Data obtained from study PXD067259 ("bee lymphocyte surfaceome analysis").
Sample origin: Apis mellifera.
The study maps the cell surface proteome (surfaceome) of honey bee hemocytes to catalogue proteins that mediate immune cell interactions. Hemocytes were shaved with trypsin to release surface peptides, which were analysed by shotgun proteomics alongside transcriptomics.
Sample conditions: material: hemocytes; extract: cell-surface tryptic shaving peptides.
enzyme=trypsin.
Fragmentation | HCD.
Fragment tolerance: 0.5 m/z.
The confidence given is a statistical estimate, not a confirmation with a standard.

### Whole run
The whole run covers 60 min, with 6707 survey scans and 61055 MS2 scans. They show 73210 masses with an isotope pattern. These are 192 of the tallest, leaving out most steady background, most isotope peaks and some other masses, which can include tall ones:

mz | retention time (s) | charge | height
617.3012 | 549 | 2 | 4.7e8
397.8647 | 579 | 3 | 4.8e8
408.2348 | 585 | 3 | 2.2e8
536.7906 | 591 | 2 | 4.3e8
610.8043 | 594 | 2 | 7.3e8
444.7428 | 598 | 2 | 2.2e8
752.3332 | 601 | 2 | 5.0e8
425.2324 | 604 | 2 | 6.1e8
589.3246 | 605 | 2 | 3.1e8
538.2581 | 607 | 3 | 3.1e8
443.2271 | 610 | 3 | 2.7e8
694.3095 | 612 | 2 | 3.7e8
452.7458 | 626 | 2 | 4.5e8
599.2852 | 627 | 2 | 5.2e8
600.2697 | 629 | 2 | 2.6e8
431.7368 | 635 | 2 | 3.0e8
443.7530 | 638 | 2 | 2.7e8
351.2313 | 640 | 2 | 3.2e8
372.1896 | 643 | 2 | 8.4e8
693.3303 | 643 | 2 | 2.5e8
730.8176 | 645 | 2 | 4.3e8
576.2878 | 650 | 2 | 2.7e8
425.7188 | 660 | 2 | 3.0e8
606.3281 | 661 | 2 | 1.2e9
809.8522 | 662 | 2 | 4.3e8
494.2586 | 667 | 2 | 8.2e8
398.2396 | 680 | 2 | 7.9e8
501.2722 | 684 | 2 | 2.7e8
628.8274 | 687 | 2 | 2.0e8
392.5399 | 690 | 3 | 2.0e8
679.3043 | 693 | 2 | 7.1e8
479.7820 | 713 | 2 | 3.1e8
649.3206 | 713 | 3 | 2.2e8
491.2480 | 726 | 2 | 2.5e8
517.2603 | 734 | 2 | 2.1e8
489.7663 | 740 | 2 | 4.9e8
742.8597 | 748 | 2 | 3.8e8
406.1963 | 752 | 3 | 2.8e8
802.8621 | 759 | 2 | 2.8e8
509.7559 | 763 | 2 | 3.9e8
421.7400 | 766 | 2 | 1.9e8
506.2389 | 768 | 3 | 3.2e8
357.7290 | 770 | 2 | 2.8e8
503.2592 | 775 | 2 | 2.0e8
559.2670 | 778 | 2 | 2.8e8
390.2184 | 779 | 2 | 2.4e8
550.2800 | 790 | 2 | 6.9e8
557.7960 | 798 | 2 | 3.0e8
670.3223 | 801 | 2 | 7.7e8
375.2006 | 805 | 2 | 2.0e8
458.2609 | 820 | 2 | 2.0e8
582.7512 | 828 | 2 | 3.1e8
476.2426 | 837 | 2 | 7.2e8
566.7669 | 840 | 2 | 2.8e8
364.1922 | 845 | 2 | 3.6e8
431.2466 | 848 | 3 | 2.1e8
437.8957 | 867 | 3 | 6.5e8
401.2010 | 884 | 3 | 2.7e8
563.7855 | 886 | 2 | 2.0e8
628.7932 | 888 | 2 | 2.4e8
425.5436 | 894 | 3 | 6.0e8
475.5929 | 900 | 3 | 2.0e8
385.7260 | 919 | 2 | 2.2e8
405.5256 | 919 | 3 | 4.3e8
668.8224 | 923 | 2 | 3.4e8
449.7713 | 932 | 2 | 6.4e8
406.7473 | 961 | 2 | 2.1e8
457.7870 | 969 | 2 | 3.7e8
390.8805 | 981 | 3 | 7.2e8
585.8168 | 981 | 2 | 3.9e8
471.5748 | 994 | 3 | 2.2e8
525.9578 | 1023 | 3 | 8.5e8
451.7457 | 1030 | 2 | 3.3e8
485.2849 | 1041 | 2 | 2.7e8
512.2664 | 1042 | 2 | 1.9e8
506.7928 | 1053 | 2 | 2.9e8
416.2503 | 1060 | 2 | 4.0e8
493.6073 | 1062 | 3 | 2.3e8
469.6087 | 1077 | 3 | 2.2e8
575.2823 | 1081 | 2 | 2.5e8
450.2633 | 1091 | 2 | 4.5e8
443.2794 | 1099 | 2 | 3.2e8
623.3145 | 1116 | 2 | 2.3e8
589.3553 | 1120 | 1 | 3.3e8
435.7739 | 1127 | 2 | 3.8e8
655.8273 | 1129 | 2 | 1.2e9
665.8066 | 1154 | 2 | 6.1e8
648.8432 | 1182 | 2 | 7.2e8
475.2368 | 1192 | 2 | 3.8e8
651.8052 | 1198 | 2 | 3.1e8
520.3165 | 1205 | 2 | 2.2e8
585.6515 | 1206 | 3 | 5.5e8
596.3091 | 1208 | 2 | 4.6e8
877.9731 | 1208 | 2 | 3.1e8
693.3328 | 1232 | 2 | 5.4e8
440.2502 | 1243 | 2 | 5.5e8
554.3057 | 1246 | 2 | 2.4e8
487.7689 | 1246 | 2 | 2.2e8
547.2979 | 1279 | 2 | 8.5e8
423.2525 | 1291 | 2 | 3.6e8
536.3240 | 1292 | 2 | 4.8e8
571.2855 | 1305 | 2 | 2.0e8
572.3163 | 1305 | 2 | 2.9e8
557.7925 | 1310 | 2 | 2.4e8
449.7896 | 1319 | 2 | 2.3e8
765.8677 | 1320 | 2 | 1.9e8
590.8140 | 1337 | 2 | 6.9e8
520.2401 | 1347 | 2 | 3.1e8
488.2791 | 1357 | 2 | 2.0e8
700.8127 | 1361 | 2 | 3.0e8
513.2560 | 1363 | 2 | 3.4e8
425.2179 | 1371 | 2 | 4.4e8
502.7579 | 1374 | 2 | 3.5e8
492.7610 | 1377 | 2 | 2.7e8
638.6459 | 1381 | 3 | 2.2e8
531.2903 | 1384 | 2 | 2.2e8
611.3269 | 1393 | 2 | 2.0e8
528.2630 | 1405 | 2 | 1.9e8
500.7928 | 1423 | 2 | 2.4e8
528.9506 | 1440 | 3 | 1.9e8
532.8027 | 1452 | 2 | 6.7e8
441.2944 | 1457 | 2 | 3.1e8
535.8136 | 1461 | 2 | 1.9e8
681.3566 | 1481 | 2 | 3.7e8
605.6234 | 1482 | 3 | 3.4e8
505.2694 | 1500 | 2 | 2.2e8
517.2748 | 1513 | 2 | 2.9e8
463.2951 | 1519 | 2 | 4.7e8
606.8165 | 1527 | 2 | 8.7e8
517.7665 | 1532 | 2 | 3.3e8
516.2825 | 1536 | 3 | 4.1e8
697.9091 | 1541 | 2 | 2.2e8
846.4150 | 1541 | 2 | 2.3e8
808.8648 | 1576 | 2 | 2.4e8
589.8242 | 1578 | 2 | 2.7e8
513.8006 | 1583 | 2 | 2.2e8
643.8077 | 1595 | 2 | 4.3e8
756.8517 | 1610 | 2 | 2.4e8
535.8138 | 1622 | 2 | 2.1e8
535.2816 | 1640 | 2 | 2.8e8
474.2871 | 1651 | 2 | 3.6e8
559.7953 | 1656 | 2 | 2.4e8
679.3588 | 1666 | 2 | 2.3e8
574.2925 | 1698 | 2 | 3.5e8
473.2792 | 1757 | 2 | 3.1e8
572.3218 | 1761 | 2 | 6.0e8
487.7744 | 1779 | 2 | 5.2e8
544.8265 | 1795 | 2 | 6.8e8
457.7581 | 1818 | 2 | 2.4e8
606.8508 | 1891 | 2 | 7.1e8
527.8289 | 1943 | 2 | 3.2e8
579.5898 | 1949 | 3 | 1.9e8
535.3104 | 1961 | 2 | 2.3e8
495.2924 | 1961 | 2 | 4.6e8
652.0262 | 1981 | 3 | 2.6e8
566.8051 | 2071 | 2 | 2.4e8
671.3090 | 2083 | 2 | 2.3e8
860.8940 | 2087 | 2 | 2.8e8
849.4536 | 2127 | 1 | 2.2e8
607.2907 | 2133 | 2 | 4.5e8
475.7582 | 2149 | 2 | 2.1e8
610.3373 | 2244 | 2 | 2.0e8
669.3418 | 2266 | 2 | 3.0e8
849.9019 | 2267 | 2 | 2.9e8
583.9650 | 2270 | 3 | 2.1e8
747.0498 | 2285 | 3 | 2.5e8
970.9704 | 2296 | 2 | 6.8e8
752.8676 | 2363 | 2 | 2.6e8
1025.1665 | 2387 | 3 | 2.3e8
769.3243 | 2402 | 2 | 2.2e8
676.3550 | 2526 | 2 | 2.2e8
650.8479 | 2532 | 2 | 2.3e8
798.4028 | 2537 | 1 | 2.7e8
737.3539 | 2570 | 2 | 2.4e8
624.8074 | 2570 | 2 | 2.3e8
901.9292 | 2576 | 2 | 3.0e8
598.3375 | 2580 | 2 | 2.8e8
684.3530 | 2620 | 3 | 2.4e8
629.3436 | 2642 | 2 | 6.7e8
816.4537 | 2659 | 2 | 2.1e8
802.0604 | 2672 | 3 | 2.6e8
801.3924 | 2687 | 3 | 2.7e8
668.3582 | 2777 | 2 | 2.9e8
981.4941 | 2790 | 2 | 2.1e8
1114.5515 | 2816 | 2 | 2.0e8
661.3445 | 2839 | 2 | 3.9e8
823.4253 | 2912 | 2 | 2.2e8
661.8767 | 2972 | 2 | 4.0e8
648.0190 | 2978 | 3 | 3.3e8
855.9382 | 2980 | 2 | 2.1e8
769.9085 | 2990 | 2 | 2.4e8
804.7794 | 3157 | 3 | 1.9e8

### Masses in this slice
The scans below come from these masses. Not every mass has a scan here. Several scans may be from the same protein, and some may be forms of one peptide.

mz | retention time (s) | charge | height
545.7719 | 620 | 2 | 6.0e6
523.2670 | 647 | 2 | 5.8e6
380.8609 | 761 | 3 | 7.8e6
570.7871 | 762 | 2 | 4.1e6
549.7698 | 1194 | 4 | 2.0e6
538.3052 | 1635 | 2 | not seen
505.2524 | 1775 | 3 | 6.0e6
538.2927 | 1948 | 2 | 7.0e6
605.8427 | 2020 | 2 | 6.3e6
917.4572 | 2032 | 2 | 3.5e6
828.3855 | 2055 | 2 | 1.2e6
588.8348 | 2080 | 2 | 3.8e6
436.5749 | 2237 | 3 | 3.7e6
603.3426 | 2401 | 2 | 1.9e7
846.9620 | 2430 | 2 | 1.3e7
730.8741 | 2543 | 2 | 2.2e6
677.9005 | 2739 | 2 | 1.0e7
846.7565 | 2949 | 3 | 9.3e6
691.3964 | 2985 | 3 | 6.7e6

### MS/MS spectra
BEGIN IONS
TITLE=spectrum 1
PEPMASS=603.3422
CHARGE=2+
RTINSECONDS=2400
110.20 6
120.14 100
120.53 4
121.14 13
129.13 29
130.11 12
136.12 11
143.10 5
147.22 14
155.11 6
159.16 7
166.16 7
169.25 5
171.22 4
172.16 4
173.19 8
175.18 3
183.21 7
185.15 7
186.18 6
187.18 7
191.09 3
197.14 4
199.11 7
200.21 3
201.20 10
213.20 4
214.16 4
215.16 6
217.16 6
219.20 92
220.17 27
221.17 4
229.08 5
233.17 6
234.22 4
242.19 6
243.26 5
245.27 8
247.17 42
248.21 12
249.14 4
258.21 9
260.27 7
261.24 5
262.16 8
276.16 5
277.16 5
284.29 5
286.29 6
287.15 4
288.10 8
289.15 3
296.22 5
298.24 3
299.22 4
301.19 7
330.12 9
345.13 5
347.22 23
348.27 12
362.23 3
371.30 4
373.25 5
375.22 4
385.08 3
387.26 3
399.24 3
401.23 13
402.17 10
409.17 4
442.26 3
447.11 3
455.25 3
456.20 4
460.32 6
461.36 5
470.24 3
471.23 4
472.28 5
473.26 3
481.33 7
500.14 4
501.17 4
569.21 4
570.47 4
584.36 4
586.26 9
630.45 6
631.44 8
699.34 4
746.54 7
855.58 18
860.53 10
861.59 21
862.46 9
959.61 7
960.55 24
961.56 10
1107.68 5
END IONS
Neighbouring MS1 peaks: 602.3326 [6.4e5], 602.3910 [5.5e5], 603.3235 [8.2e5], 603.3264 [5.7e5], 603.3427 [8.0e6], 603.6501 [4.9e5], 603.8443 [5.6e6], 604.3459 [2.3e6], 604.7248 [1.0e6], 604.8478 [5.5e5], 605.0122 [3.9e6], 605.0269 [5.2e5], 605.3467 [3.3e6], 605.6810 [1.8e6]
Ions assigned: y1+ +K at 147.22; y2+ +L at 260.27; y3+ +S at 347.22; y4+ +I at 460.32; y6+ +GL at 630.45; y8+ +DD at 860.53; y9+ +V at 959.61; b2+ +VF at 247.17; b7+ at 746.54; y1-H2O+ at 129.13; y2-H2O+ at 242.19; y3-NH3+ at 330.12; b2-H2O+ at 229.08; a2+ at 219.20; Imm-F at 120.14
ID: VFVDDGLISLK
Chance of being right: 0.99
Protein: Pyruvate kinase (LOC552007, A0A7M7LRZ9)

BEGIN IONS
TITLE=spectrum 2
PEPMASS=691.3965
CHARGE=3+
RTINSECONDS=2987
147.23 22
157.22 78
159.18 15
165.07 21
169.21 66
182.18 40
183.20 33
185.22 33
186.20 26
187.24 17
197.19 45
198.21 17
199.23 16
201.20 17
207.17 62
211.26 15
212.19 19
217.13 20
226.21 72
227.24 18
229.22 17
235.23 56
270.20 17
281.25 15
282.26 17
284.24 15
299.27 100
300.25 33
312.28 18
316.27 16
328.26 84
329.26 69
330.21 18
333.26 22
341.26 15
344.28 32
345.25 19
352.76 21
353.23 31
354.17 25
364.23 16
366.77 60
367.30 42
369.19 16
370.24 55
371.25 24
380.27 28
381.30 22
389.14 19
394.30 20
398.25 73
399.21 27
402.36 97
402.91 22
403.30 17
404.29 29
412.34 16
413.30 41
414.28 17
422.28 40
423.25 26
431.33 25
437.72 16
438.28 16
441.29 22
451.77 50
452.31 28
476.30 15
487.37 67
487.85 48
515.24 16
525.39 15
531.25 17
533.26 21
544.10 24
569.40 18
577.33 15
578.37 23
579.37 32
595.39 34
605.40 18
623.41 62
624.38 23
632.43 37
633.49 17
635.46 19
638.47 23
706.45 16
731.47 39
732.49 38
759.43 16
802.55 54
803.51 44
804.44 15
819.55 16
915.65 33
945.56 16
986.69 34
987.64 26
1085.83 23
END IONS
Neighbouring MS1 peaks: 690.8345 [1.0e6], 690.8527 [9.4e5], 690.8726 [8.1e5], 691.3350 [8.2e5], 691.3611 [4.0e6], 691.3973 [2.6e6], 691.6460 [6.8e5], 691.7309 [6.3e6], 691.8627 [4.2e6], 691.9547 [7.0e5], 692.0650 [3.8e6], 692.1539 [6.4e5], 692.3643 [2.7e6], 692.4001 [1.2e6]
Ions assigned: y1+ +K at 147.23; y3+ +SV at 333.26; y4+ +A at 404.29; y5+ +E at 533.26; y6+ +V at 632.43; y7+ +V at 731.47; y8+ +A at 802.55; y9+ +I at 915.65; y10+ +A at 986.69; y11+ +V at 1085.83; b2+ +AI at 185.22; b3+ +P at 282.26; y5-H2O+ at 515.24; a2+ at 157.22; y6+ isotope at 633.49
ID: AIPPIDATHAVAIAVVEASVK
Chance of being right: 0.99
Protein: Pyruvate kinase (LOC552007, A0A7M7LRZ9)

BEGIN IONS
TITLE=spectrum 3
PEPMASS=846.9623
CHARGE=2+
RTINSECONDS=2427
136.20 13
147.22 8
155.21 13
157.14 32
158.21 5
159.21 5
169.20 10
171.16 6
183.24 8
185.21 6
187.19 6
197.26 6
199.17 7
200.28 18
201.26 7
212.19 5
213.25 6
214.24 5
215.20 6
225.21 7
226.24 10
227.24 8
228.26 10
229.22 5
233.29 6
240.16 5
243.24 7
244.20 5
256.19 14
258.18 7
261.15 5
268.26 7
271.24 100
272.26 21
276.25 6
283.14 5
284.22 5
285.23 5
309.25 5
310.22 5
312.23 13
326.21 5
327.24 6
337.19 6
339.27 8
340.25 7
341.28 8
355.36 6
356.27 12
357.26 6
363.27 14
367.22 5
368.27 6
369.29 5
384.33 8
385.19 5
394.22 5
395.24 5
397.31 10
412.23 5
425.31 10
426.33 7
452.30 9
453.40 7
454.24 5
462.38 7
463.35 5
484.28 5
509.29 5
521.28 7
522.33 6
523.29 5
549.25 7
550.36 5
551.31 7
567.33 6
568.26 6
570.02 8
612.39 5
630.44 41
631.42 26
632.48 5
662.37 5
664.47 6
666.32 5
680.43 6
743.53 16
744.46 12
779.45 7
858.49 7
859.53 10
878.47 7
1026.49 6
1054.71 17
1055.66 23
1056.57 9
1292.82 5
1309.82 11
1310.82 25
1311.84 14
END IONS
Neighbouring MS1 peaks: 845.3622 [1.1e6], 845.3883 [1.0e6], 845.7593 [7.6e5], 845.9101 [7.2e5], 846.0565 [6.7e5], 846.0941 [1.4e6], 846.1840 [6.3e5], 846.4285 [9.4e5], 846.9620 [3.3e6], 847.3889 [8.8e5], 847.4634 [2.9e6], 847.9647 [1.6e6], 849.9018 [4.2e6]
Ions assigned: y1+ +K at 147.22; y2+ +E at 276.25; y3+ +S at 363.27; y4+ +V at 462.38; y6+ +PA at 630.44; y7+ +L at 743.53; y8+ +D at 858.49; y10+ +PV at 1054.71; y13+ +PGT at 1309.82; b2+ +GV at 157.14; b3+ +N at 271.24; b4+ +L at 384.33; y6-H2O+ at 612.39; y13-NH3+ at 1292.82; b4-NH3+ at 367.22; b6-NH3+ at 521.28; a3+ at 243.24; a4+ at 356.27
ID: GVNLPGTPVDLPAVSEK
Chance of being right: 0.99
Protein: Pyruvate kinase (LOC552007, A0A7M7LRZ9)

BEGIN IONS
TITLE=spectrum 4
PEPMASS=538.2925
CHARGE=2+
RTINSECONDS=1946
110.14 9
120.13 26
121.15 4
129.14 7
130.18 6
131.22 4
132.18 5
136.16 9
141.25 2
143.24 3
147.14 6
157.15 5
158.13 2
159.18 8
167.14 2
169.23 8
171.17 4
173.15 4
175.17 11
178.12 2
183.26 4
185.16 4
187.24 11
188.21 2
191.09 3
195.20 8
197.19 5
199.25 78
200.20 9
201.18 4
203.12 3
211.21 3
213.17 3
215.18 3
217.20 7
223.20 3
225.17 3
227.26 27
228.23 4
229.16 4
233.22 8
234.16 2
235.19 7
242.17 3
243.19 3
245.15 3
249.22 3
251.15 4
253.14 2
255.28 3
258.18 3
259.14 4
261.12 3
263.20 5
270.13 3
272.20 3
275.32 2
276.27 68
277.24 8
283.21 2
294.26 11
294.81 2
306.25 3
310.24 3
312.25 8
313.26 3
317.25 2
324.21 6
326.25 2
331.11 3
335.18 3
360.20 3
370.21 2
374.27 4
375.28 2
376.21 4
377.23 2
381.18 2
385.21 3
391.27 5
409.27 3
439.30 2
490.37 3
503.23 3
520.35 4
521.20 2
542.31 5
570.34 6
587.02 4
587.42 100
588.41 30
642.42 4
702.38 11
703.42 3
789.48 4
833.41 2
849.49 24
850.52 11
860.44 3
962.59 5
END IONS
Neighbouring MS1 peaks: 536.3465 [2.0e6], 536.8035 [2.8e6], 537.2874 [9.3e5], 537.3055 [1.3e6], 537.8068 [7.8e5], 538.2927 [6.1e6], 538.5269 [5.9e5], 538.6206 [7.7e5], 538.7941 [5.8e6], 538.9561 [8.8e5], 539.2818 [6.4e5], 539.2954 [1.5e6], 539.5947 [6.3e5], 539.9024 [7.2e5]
Ions assigned: y1+ +R at 175.17; y2+ +T at 276.27; y3+ +D at 391.27; y4+ +V at 490.37; y5+ +P at 587.42; y5++ at 294.26; y6+ +D at 702.38; y7+ +F at 849.49; y8+ +L at 962.59; b2+ +LL at 227.26; y1-H2O+ at 157.15; y2-H2O+ at 258.18; y5-NH3+ at 570.34; a2+ at 199.25; Imm-F at 120.13; y5+ isotope at 588.41; y6+ isotope at 703.42; y7+ isotope at 850.52
ID: LLFDPVDTR
Chance of being right: 0.99
Protein: procollagen-proline 3-dioxygenase (LOC725819, A0A7M7SQS4)

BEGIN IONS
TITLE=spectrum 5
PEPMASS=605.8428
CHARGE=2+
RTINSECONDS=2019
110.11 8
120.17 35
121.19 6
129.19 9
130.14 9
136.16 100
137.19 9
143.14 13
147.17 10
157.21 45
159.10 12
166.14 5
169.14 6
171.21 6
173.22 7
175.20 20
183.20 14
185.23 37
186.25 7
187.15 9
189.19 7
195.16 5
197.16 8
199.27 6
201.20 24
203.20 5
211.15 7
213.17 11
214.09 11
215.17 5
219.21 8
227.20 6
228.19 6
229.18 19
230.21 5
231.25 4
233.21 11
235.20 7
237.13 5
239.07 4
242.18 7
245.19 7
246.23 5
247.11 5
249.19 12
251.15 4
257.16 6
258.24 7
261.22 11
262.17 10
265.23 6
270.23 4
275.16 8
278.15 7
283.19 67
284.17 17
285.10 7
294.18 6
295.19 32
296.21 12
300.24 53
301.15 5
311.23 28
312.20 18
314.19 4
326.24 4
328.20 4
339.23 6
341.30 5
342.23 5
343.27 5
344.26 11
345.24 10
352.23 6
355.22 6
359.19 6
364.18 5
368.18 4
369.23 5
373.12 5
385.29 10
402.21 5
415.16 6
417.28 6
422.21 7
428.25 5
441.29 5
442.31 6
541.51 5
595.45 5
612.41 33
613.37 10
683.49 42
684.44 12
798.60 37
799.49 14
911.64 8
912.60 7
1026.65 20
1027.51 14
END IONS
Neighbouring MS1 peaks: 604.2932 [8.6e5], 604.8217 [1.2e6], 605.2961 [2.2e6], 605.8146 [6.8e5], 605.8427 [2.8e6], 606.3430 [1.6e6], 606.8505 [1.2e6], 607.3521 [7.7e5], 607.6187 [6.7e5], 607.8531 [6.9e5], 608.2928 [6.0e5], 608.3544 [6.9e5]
Ions assigned: y1+ +R at 175.20; y6+ at 612.41; y7+ +A at 683.49; y8+ +D at 798.60; y9+ +I at 911.64; y10+ +D at 1026.65; b2+ +AL at 185.23; b3+ +D at 300.24; y6-NH3+ at 595.45; a2+ or y1-H2O+ at 157.21; a4+ or y4-NH3+ at 385.29; y6+ isotope at 613.37; y7+ isotope at 684.44; y8+ isotope at 799.49; y10+ isotope at 1027.51
ID: ALDIDAPIGAVR
Chance of being right: 0.99
Protein: Pyruvate kinase (LOC552007, A0A7M7LRZ9)

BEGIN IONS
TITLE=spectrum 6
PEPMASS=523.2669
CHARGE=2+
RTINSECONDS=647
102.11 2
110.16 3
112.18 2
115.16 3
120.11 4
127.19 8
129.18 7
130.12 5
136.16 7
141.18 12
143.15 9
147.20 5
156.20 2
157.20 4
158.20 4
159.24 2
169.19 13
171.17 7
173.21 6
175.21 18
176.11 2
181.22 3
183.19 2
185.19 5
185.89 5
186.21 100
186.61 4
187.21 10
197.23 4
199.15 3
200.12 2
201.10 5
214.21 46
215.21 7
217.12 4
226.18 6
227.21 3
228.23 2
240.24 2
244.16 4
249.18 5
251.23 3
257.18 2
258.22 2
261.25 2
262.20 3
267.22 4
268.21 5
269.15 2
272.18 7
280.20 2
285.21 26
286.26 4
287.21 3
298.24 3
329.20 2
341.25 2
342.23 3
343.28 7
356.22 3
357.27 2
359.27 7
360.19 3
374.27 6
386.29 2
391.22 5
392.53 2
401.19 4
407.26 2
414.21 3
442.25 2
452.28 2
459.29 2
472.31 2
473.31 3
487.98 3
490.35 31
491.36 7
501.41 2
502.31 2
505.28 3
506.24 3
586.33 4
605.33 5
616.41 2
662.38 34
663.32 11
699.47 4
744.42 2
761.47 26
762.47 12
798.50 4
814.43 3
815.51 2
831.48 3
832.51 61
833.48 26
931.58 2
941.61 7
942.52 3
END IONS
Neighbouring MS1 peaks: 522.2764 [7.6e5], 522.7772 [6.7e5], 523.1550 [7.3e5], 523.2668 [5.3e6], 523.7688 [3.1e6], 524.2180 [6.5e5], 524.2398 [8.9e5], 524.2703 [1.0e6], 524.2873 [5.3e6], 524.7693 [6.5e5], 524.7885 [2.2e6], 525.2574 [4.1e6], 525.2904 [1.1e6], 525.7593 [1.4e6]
Ions assigned: y1+ +R at 175.21; y3+ +SE at 391.22; y4+ +V at 490.35; y5+ +D at 605.33; y6+ +G at 662.38; y7+ +V at 761.47; y8+ +A at 832.51; y9+ +V at 931.58; b2+ +NV at 214.21; b3+ +A at 285.21; y1-H2O+ at 157.20; y3-NH3+ at 374.27; y4-H2O+ at 472.31; y4-NH3+ at 473.31; y7-NH3+ at 744.42; b2-NH3+ at 197.23; b3-H2O+ at 267.22; b3-NH3+ at 268.21; a2+ at 186.21; y4+ isotope at 491.36; y6+ isotope at 663.32; y7+ isotope at 762.47; y8+ isotope at 833.48
ID: NVAVGDVSER
Chance of being right: 0.99
Protein: Polypeptide N-acetylgalactosaminyltransferase (LOC413987, A0A7M7GUC4)

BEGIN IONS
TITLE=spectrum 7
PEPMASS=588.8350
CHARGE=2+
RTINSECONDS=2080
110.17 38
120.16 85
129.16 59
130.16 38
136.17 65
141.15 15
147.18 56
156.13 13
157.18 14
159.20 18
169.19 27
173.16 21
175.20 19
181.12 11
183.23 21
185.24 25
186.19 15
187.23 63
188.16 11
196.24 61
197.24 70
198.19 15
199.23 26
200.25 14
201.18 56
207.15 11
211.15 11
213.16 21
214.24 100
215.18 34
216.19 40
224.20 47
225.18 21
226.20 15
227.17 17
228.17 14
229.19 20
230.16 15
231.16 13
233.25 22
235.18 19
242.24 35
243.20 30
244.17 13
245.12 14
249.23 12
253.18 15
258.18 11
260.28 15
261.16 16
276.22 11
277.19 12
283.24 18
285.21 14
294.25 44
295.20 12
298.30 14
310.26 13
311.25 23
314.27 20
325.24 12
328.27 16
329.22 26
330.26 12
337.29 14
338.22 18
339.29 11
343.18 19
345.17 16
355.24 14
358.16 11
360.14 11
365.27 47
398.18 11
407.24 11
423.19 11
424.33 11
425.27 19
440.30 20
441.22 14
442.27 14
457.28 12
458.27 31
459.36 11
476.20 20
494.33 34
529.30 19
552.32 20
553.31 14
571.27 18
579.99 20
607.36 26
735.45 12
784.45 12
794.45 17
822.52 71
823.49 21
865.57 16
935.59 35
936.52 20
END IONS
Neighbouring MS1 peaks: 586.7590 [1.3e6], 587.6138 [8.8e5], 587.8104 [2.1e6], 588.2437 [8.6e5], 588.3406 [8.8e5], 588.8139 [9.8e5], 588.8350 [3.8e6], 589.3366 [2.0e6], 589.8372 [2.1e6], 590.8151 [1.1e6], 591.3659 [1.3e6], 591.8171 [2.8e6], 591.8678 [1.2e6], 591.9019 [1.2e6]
Ions assigned: y1+ +K at 147.18; y2+ +F at 294.25; y3+ +A at 365.27; y4+ +E at 494.33; y5+ +I at 607.36; y6+ +Q at 735.45; y7+ +S at 822.52; y8+ +I at 935.59; b2+ +QL at 242.24; b3+ +I at 355.24; b4+ +S at 442.27; y1-H2O+ at 129.16; y2-H2O+ at 276.22; y2-NH3+ at 277.19; b2-H2O+ at 224.20; b3-H2O+ at 337.29; b3-NH3+ at 338.22; b4-NH3+ at 425.27; b7-H2O+ at 794.45; b8-H2O+ at 865.57; a2+ at 214.24; parent-H2O++ at 579.99; Imm-F at 120.16; y7+ isotope at 823.49; y8+ isotope at 936.52
ID: QLISQIEAFK
Chance of being right: 0.99
Protein: Dynactin subunit 2 (412267, A0A7M7TFG5)

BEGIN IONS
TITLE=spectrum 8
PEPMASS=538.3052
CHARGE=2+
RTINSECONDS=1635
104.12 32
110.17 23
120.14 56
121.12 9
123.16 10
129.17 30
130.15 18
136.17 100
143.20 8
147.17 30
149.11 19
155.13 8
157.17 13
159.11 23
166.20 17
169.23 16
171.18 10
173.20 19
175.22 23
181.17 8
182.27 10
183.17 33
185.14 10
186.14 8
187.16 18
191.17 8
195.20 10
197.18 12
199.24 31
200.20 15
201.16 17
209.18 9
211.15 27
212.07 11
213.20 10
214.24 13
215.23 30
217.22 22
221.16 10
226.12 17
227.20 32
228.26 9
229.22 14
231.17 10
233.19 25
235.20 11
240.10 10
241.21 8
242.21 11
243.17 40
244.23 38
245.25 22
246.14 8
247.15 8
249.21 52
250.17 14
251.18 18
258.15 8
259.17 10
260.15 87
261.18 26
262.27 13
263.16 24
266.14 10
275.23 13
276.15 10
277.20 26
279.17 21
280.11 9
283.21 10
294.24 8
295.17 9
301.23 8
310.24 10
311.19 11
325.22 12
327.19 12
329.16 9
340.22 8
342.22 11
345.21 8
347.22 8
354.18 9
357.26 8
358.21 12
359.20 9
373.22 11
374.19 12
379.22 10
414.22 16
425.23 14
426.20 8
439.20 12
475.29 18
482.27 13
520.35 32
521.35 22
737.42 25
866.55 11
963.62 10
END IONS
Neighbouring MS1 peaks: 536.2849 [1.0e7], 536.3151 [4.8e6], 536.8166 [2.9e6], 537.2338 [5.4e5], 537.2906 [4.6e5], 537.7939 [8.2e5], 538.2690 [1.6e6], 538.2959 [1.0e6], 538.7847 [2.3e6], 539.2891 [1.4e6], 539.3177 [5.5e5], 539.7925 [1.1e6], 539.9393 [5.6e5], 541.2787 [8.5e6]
Ions assigned: y1+ +K at 147.17; y2+ +I at 260.15; y4+ +PY at 520.35; b2+ +IE at 243.17; b3+ +V at 342.22; y1-H2O+ at 129.17; y2-H2O+ at 242.21; a2+ at 215.23; Imm-Y at 136.17
ID: IEVVDPYIK
Chance of being right: 0.60
Protein: RNA helicase (LOC551824, A0A7M7M1B8), if the peptide is right

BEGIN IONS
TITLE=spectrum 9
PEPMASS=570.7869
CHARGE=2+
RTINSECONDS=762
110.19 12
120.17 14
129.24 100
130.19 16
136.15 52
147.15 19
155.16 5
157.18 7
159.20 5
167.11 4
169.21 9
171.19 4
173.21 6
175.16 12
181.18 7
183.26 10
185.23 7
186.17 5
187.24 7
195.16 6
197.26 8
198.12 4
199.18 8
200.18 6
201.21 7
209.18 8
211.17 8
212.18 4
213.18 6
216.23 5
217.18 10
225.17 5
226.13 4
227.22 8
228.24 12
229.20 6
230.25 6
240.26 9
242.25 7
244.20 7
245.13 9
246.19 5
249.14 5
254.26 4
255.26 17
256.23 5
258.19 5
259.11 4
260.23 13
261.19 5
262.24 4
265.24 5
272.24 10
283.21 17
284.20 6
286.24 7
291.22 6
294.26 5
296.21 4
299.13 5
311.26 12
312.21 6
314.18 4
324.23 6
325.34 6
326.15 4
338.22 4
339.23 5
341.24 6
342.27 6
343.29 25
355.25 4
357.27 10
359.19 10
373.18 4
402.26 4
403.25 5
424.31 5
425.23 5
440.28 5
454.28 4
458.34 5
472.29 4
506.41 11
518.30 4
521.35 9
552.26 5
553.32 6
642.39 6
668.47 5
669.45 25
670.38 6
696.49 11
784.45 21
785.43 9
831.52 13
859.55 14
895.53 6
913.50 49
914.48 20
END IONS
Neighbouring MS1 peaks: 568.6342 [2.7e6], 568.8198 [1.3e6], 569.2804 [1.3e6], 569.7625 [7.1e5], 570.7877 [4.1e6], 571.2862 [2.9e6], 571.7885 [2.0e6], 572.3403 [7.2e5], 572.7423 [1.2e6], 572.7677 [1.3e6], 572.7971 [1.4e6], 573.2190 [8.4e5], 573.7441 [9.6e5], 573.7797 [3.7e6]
Ions assigned: y1+ +R at 175.16; y2+ +P at 272.24; y3+ +S at 359.19; y4+ +F at 506.41; y5+ +Y at 669.45; y6+ +D at 784.45; y7+ +E at 913.50; y8++ +K at 521.35; b2+ +VK at 228.24; b3+ +E at 357.27; b4+ +D at 472.29; y1-H2O+ at 157.18; y2-NH3+ at 255.26; y3-H2O+ at 341.24; y3-NH3+ at 342.27; y7-H2O+ at 895.53; b2-NH3+ at 211.17; b3-H2O+ at 339.23; b4-H2O+ at 454.28; Imm-F at 120.17; Imm-Y at 136.15; y5+ isotope at 670.38; y6+ isotope at 785.43; y7+ isotope at 914.48
ID: VKEDYFSPR
Chance of being right: 0.99
Protein: procollagen-proline 3-dioxygenase (LOC725819, A0A7M7SQS4)

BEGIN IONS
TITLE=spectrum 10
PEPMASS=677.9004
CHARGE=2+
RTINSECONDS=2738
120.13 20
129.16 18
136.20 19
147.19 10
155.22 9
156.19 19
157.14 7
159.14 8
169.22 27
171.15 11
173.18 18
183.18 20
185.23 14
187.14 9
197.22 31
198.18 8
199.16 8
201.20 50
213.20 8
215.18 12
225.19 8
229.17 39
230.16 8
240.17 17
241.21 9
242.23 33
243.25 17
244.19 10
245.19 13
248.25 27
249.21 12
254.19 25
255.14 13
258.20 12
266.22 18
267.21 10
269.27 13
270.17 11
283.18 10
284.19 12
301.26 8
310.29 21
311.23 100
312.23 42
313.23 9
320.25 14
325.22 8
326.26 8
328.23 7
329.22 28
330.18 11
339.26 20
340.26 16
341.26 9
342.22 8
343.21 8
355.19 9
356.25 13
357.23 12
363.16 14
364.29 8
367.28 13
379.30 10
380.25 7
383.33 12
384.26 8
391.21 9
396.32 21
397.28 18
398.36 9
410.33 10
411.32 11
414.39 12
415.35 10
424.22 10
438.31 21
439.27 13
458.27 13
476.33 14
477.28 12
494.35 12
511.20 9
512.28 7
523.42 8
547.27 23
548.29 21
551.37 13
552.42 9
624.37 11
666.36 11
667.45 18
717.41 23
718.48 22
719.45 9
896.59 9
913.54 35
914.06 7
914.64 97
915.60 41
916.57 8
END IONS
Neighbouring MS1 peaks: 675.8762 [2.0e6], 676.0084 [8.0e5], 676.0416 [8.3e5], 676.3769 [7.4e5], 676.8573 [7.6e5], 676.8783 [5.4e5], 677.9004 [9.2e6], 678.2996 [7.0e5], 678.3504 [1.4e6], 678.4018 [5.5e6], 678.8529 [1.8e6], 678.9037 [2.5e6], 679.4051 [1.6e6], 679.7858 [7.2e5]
Ions assigned: y1+ +K at 147.19; y2+ +T at 248.25; y3+ +D at 363.16; y4+ +L at 476.33; y5+ +A at 547.27; y7+ +GI at 717.41; y9+ +PV at 913.54; b3+ +AGL at 242.23; b4+ +S at 329.22; y4-H2O+ at 458.27; b3-NH3+ at 225.19; b4-H2O+ at 311.23; b5-H2O+ at 424.22; a4+ at 301.26; b2+ or y1-H2O+ at 129.16
ID: AGLSIPVGIALDTK
Chance of being right: 0.99
Protein: Pyruvate kinase (LOC552007, A0A7M7LRZ9)

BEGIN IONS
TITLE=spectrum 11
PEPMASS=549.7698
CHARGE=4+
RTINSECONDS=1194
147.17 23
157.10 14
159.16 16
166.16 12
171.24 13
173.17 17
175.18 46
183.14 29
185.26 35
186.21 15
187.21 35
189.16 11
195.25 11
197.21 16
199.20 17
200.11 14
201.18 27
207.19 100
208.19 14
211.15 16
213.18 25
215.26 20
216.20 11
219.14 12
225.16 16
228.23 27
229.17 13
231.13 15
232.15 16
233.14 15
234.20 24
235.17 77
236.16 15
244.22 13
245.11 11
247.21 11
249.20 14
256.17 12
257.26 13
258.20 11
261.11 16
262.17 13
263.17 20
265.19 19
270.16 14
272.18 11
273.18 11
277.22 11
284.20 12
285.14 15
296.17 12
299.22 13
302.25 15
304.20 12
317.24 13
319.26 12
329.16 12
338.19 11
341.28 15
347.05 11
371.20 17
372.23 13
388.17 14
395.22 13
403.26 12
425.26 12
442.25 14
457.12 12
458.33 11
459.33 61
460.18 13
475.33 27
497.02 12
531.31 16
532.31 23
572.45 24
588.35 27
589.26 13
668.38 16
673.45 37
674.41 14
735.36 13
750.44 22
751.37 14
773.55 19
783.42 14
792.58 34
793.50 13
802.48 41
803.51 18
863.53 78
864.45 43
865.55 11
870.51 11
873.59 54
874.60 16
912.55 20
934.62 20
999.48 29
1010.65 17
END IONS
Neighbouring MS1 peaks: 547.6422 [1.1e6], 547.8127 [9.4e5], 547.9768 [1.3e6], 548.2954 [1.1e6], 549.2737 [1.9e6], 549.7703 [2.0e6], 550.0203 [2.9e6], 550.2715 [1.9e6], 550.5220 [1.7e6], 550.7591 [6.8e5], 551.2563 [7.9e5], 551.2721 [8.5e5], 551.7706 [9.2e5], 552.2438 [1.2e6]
Ions assigned: y1+ +R at 175.18; y4+ +ANV at 459.33; y5+ +I at 572.45; y6+ +T at 673.45; y7+ +E at 802.48; y8+ +A at 873.59; y9+ +H at 1010.65; b2+ +LN at 228.23; y2-NH3+ at 257.26; b2-NH3+ at 211.15; y4-NH3+ or b11+++ at 442.25; y4+ isotope at 460.18; y6+ isotope at 674.41; y7+ isotope at 803.51; y8+ isotope at 874.60
ID: LNFSHGTHEYHAETIANVR
Chance of being right: 0.99
Protein: Pyruvate kinase (LOC552007, A0A7M7LRZ9)

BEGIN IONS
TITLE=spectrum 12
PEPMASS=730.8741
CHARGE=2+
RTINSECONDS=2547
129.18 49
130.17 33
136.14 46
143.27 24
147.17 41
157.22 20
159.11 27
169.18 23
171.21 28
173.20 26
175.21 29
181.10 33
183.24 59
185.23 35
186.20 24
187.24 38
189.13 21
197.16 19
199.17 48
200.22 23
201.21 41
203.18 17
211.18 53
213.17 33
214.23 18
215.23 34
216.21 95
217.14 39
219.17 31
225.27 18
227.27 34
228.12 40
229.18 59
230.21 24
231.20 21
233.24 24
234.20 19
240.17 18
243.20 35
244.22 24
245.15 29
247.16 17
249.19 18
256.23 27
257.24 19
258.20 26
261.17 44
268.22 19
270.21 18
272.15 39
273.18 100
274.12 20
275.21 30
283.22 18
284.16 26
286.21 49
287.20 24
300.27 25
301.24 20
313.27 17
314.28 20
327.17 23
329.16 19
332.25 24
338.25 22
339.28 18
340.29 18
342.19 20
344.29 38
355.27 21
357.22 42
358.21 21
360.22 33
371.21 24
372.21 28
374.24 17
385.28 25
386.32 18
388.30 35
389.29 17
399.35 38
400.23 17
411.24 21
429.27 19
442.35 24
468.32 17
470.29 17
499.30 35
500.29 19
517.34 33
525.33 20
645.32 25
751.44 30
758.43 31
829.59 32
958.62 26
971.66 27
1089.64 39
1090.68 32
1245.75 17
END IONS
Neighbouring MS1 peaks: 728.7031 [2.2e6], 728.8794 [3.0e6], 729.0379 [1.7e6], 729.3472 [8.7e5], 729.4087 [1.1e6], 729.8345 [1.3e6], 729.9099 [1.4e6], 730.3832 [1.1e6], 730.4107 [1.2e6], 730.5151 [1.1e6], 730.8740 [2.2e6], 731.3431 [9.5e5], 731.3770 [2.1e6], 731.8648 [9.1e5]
Ions assigned: y1+ +K at 147.17; y3+ +GA at 275.21; y4+ +L at 388.30; y5+ +E at 517.34; y6+ +Q at 645.32; y7+ +L at 758.43; y8+ +A at 829.59; y9+ +E at 958.62; y10+ +M at 1089.64; y12+ +GV at 1245.75; b2+ +SQ at 216.21; b3+ +G at 273.18; b4+ +V at 372.21; y1-H2O+ at 129.18; y3-NH3+ at 258.20; b3-NH3+ at 256.23; b4-NH3+ at 355.27; a3+ at 245.15; y10+ isotope at 1090.68
ID: SQGVMEALQELGAK
Chance of being right: 0.99
Protein: Dynactin subunit 2 (412267, A0A7M7TFG5)

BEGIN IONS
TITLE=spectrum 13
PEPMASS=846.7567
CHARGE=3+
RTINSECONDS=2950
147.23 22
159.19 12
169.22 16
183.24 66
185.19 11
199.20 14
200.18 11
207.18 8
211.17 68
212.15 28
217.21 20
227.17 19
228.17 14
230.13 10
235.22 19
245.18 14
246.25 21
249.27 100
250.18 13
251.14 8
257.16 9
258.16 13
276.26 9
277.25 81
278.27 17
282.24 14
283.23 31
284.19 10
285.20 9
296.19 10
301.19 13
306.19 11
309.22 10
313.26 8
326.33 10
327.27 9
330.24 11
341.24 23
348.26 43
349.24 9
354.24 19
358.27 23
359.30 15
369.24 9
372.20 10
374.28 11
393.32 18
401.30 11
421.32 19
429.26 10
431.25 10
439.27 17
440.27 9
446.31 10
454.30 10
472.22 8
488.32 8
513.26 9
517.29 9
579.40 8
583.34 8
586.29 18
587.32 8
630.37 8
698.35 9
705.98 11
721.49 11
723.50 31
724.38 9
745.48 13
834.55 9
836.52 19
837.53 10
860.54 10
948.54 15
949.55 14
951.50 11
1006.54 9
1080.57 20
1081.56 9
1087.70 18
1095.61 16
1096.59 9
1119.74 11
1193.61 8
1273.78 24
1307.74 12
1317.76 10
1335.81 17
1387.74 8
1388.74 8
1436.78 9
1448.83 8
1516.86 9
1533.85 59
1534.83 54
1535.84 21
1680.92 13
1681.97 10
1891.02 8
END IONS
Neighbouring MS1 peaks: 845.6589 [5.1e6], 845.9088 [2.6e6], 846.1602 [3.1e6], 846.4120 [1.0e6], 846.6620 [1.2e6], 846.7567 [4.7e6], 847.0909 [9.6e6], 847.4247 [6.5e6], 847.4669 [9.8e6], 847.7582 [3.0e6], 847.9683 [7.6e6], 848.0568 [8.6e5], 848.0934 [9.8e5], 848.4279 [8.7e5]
Ions assigned: y1+ +K at 147.23; y2+ +E at 276.26; y3+ +Y at 439.27; y4+ +F at 586.29; y5+ +H at 723.50; y6+ +L at 836.52; y7+ +D at 951.50; y8+ +E at 1080.57; y9+ +I at 1193.61; y10+ +N at 1307.74; y11+ +E at 1436.78; y12+ +P at 1533.85; y13+ +F at 1680.92; y15+ +PI at 1891.02; b2+ +IY at 277.25; b3+ +A at 348.26; b8+ at 745.48; y3-H2O+ at 421.32; b3-H2O+ at 330.24; b4-H2O+ at 401.30; b7-H2O+ at 630.37; a2+ at 249.27; y4+ isotope at 587.32; y5+ isotope at 724.38; y6+ isotope at 837.53; y8+ isotope at 1081.56; y12+ isotope at 1534.83; y13+ isotope at 1681.97
ID: IYAAGTAPIFPENIEDLHFYEK
Chance of being right: 0.99
Protein: procollagen-proline 3-dioxygenase (LOC725819, A0A7M7SQS4)

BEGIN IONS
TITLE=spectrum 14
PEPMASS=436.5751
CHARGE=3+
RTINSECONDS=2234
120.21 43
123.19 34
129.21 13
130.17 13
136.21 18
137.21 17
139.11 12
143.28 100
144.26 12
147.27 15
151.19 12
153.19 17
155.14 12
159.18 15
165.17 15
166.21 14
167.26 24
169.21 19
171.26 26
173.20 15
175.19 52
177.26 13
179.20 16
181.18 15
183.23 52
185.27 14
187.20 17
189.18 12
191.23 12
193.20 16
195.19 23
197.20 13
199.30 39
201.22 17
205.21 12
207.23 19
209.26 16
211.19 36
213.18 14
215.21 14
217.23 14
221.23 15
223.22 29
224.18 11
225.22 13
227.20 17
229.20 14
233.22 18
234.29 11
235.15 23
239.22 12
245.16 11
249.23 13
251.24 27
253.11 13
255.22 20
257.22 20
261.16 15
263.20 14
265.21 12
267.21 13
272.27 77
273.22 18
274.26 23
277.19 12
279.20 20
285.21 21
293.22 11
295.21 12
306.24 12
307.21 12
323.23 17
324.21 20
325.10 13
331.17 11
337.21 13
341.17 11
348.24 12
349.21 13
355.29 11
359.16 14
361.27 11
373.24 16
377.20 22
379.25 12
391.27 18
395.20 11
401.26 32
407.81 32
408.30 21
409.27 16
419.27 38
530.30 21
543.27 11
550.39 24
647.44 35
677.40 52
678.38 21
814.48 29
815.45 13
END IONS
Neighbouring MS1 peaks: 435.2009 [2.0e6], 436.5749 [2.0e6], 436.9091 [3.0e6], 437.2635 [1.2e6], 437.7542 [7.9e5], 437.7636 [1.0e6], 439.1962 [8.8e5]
Ions assigned: y1+ +R at 175.19; y2+ +P at 272.27; y3+ +E at 401.26; y4+ +E at 530.30; y5+ +F at 677.40; y6+ +H at 814.48; y6++ at 407.81; b2+ +GI at 171.26; y2-NH3+ at 255.22; b2-H2O+ at 153.19; a2+ at 143.28; Imm-F at 120.21; y5+ isotope at 678.38; y6+ isotope at 815.45
ID: GILPLHFEEPR
Chance of being right: 0.99
Protein: Pyruvate kinase (LOC552007, A0A7M7LRZ9)

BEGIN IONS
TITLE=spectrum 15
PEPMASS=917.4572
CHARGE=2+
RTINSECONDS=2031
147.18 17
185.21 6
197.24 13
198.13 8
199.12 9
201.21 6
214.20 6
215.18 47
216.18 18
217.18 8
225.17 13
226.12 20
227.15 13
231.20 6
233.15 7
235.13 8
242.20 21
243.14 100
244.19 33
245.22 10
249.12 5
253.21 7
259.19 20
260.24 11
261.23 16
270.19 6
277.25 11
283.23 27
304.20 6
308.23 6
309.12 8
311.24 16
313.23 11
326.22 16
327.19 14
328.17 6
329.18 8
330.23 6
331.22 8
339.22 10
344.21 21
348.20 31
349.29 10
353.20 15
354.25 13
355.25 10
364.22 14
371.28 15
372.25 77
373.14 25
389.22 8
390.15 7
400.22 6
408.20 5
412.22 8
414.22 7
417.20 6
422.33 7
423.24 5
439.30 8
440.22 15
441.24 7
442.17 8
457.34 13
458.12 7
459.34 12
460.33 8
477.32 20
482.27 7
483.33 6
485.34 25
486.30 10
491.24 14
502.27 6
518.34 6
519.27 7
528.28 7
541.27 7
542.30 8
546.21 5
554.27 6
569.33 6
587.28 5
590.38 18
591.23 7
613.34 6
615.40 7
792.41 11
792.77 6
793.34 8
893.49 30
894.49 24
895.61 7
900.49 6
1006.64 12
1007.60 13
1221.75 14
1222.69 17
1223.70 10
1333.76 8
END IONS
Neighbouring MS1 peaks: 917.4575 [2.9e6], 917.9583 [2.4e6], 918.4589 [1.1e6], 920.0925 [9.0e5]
Ions assigned: y1+ +K at 147.18; y2+ +N at 261.23; y3+ +S at 348.20; y4+ +E at 477.32; y5+ +L at 590.38; y7+ +SD at 792.41; y8+ +T at 893.49; y9+ +I at 1006.64; y11+ +SQ at 1221.75; b2+ +LE at 243.14; b3+ +E at 372.25; b4+ +L at 485.34; b5+ +Q at 613.34; y3-NH3+ at 331.22; y4-H2O+ at 459.34; b2-H2O+ at 225.17; a2+ at 215.18; a3+ at 344.21; a4+ at 457.34; b3+ isotope at 373.14; b4+ isotope at 486.30; y5+ isotope at 591.23
ID: LEELQSQITSDLESNK
Chance of being right: 0.99
Protein: Dynactin subunit 2 (412267, A0A7M7TFG5)

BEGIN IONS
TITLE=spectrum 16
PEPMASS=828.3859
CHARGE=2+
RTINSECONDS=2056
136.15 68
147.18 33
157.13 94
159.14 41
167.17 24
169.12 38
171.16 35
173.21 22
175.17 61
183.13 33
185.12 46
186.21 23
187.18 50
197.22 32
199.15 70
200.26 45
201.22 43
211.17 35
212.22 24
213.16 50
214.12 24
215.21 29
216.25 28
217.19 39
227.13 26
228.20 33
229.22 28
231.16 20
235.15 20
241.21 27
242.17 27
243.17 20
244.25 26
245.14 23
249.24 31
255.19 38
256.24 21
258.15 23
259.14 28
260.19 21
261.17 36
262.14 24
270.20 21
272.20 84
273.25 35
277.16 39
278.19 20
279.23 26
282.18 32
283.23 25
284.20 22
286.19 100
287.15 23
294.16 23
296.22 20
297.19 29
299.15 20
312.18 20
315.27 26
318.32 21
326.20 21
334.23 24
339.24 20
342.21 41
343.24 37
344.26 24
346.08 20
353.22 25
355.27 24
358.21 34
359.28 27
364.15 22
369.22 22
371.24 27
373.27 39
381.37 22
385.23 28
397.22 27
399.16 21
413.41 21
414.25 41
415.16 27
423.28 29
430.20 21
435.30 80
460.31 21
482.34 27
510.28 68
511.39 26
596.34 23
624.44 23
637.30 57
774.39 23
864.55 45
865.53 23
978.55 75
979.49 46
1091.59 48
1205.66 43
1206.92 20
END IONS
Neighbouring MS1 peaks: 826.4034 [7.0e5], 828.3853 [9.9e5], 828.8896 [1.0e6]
Ions assigned: y2+ +PR at 272.20; y3+ +Y at 435.30; y5+ +SD at 637.30; y7+ +NI at 864.55; y8+ +N at 978.55; y9+ +L at 1091.59; y10+ +N at 1205.66; b3-H2O+ at 286.19; b7-H2O+ at 774.39; a2+ at 147.18; a4+ at 423.28; b2-H2O+ or y1-H2O+ at 157.13; y1+ or b2+ at 175.17; Imm-Y at 136.15; y7+ isotope at 865.53; y8+ isotope at 979.49
ID: SSEFNLNNISDYPR
Chance of being right: 0.99
Protein: Zinc phosphodiesterase ELAC protein 2 (LOC726874, A0A7M7SP16)

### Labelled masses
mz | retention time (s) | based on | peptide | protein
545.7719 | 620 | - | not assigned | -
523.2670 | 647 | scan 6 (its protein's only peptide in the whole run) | NVAVGDVSER | Polypeptide N-acetylgalactosaminyltransferase (A0A7M7GUC4) (rests on one peptide)
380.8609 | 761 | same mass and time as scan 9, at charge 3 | VKEDYFSPR | procollagen-proline 3-dioxygenase (A0A7M7SQS4)
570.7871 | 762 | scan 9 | VKEDYFSPR | procollagen-proline 3-dioxygenase (A0A7M7SQS4)
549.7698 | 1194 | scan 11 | LNFSHGTHEYHAETIANVR | Pyruvate kinase (A0A7M7LRZ9)
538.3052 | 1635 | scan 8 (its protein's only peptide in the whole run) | IEVVDPYIK (uncertain) | RNA helicase (A0A7M7M1B8), if the peptide is right (rests on one peptide)
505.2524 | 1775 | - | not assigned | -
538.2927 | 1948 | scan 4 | LLFDPVDTR | procollagen-proline 3-dioxygenase (A0A7M7SQS4)
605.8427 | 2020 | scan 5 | ALDIDAPIGAVR | Pyruvate kinase (A0A7M7LRZ9)
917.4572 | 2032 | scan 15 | LEELQSQITSDLESNK | Dynactin subunit 2 (A0A7M7TFG5)
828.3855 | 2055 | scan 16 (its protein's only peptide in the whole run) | SSEFNLNNISDYPR | Zinc phosphodiesterase ELAC protein 2 (A0A7M7SP16) (rests on one peptide)
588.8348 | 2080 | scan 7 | QLISQIEAFK | Dynactin subunit 2 (A0A7M7TFG5)
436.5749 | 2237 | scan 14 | GILPLHFEEPR | Pyruvate kinase (A0A7M7LRZ9)
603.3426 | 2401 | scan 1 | VFVDDGLISLK | Pyruvate kinase (A0A7M7LRZ9)
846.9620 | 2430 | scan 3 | GVNLPGTPVDLPAVSEK | Pyruvate kinase (A0A7M7LRZ9)
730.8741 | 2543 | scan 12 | SQGVMEALQELGAK | Dynactin subunit 2 (A0A7M7TFG5)
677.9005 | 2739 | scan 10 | AGLSIPVGIALDTK | Pyruvate kinase (A0A7M7LRZ9)
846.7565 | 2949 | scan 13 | IYAAGTAPIFPENIEDLHFYEK | procollagen-proline 3-dioxygenase (A0A7M7SQS4)
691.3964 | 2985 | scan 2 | AIPPIDATHAVAIAVVEASVK | Pyruvate kinase (A0A7M7LRZ9)

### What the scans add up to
- Scans 1, 2, 3, 5, 10, 11 and 14: 7 peptides of Pyruvate kinase (LOC552007, A0A7M7LRZ9). These scans cover residues 75-86, 117-135, 145-158, 217-227, 251-267, 445-465 and 511-521 of its 574 residues.
- Scans 4, 9 and 13: 3 peptides of procollagen-proline 3-dioxygenase (LOC725819, A0A7M7SQS4). These scans cover residues 93-114, 329-337 and 351-359 of its 739 residues.
- Scans 7, 12 and 15: 3 peptides of Dynactin subunit 2 (412267, A0A7M7TFG5). These scans cover residues 170-179, 257-270 and 357-372 of its 405 residues.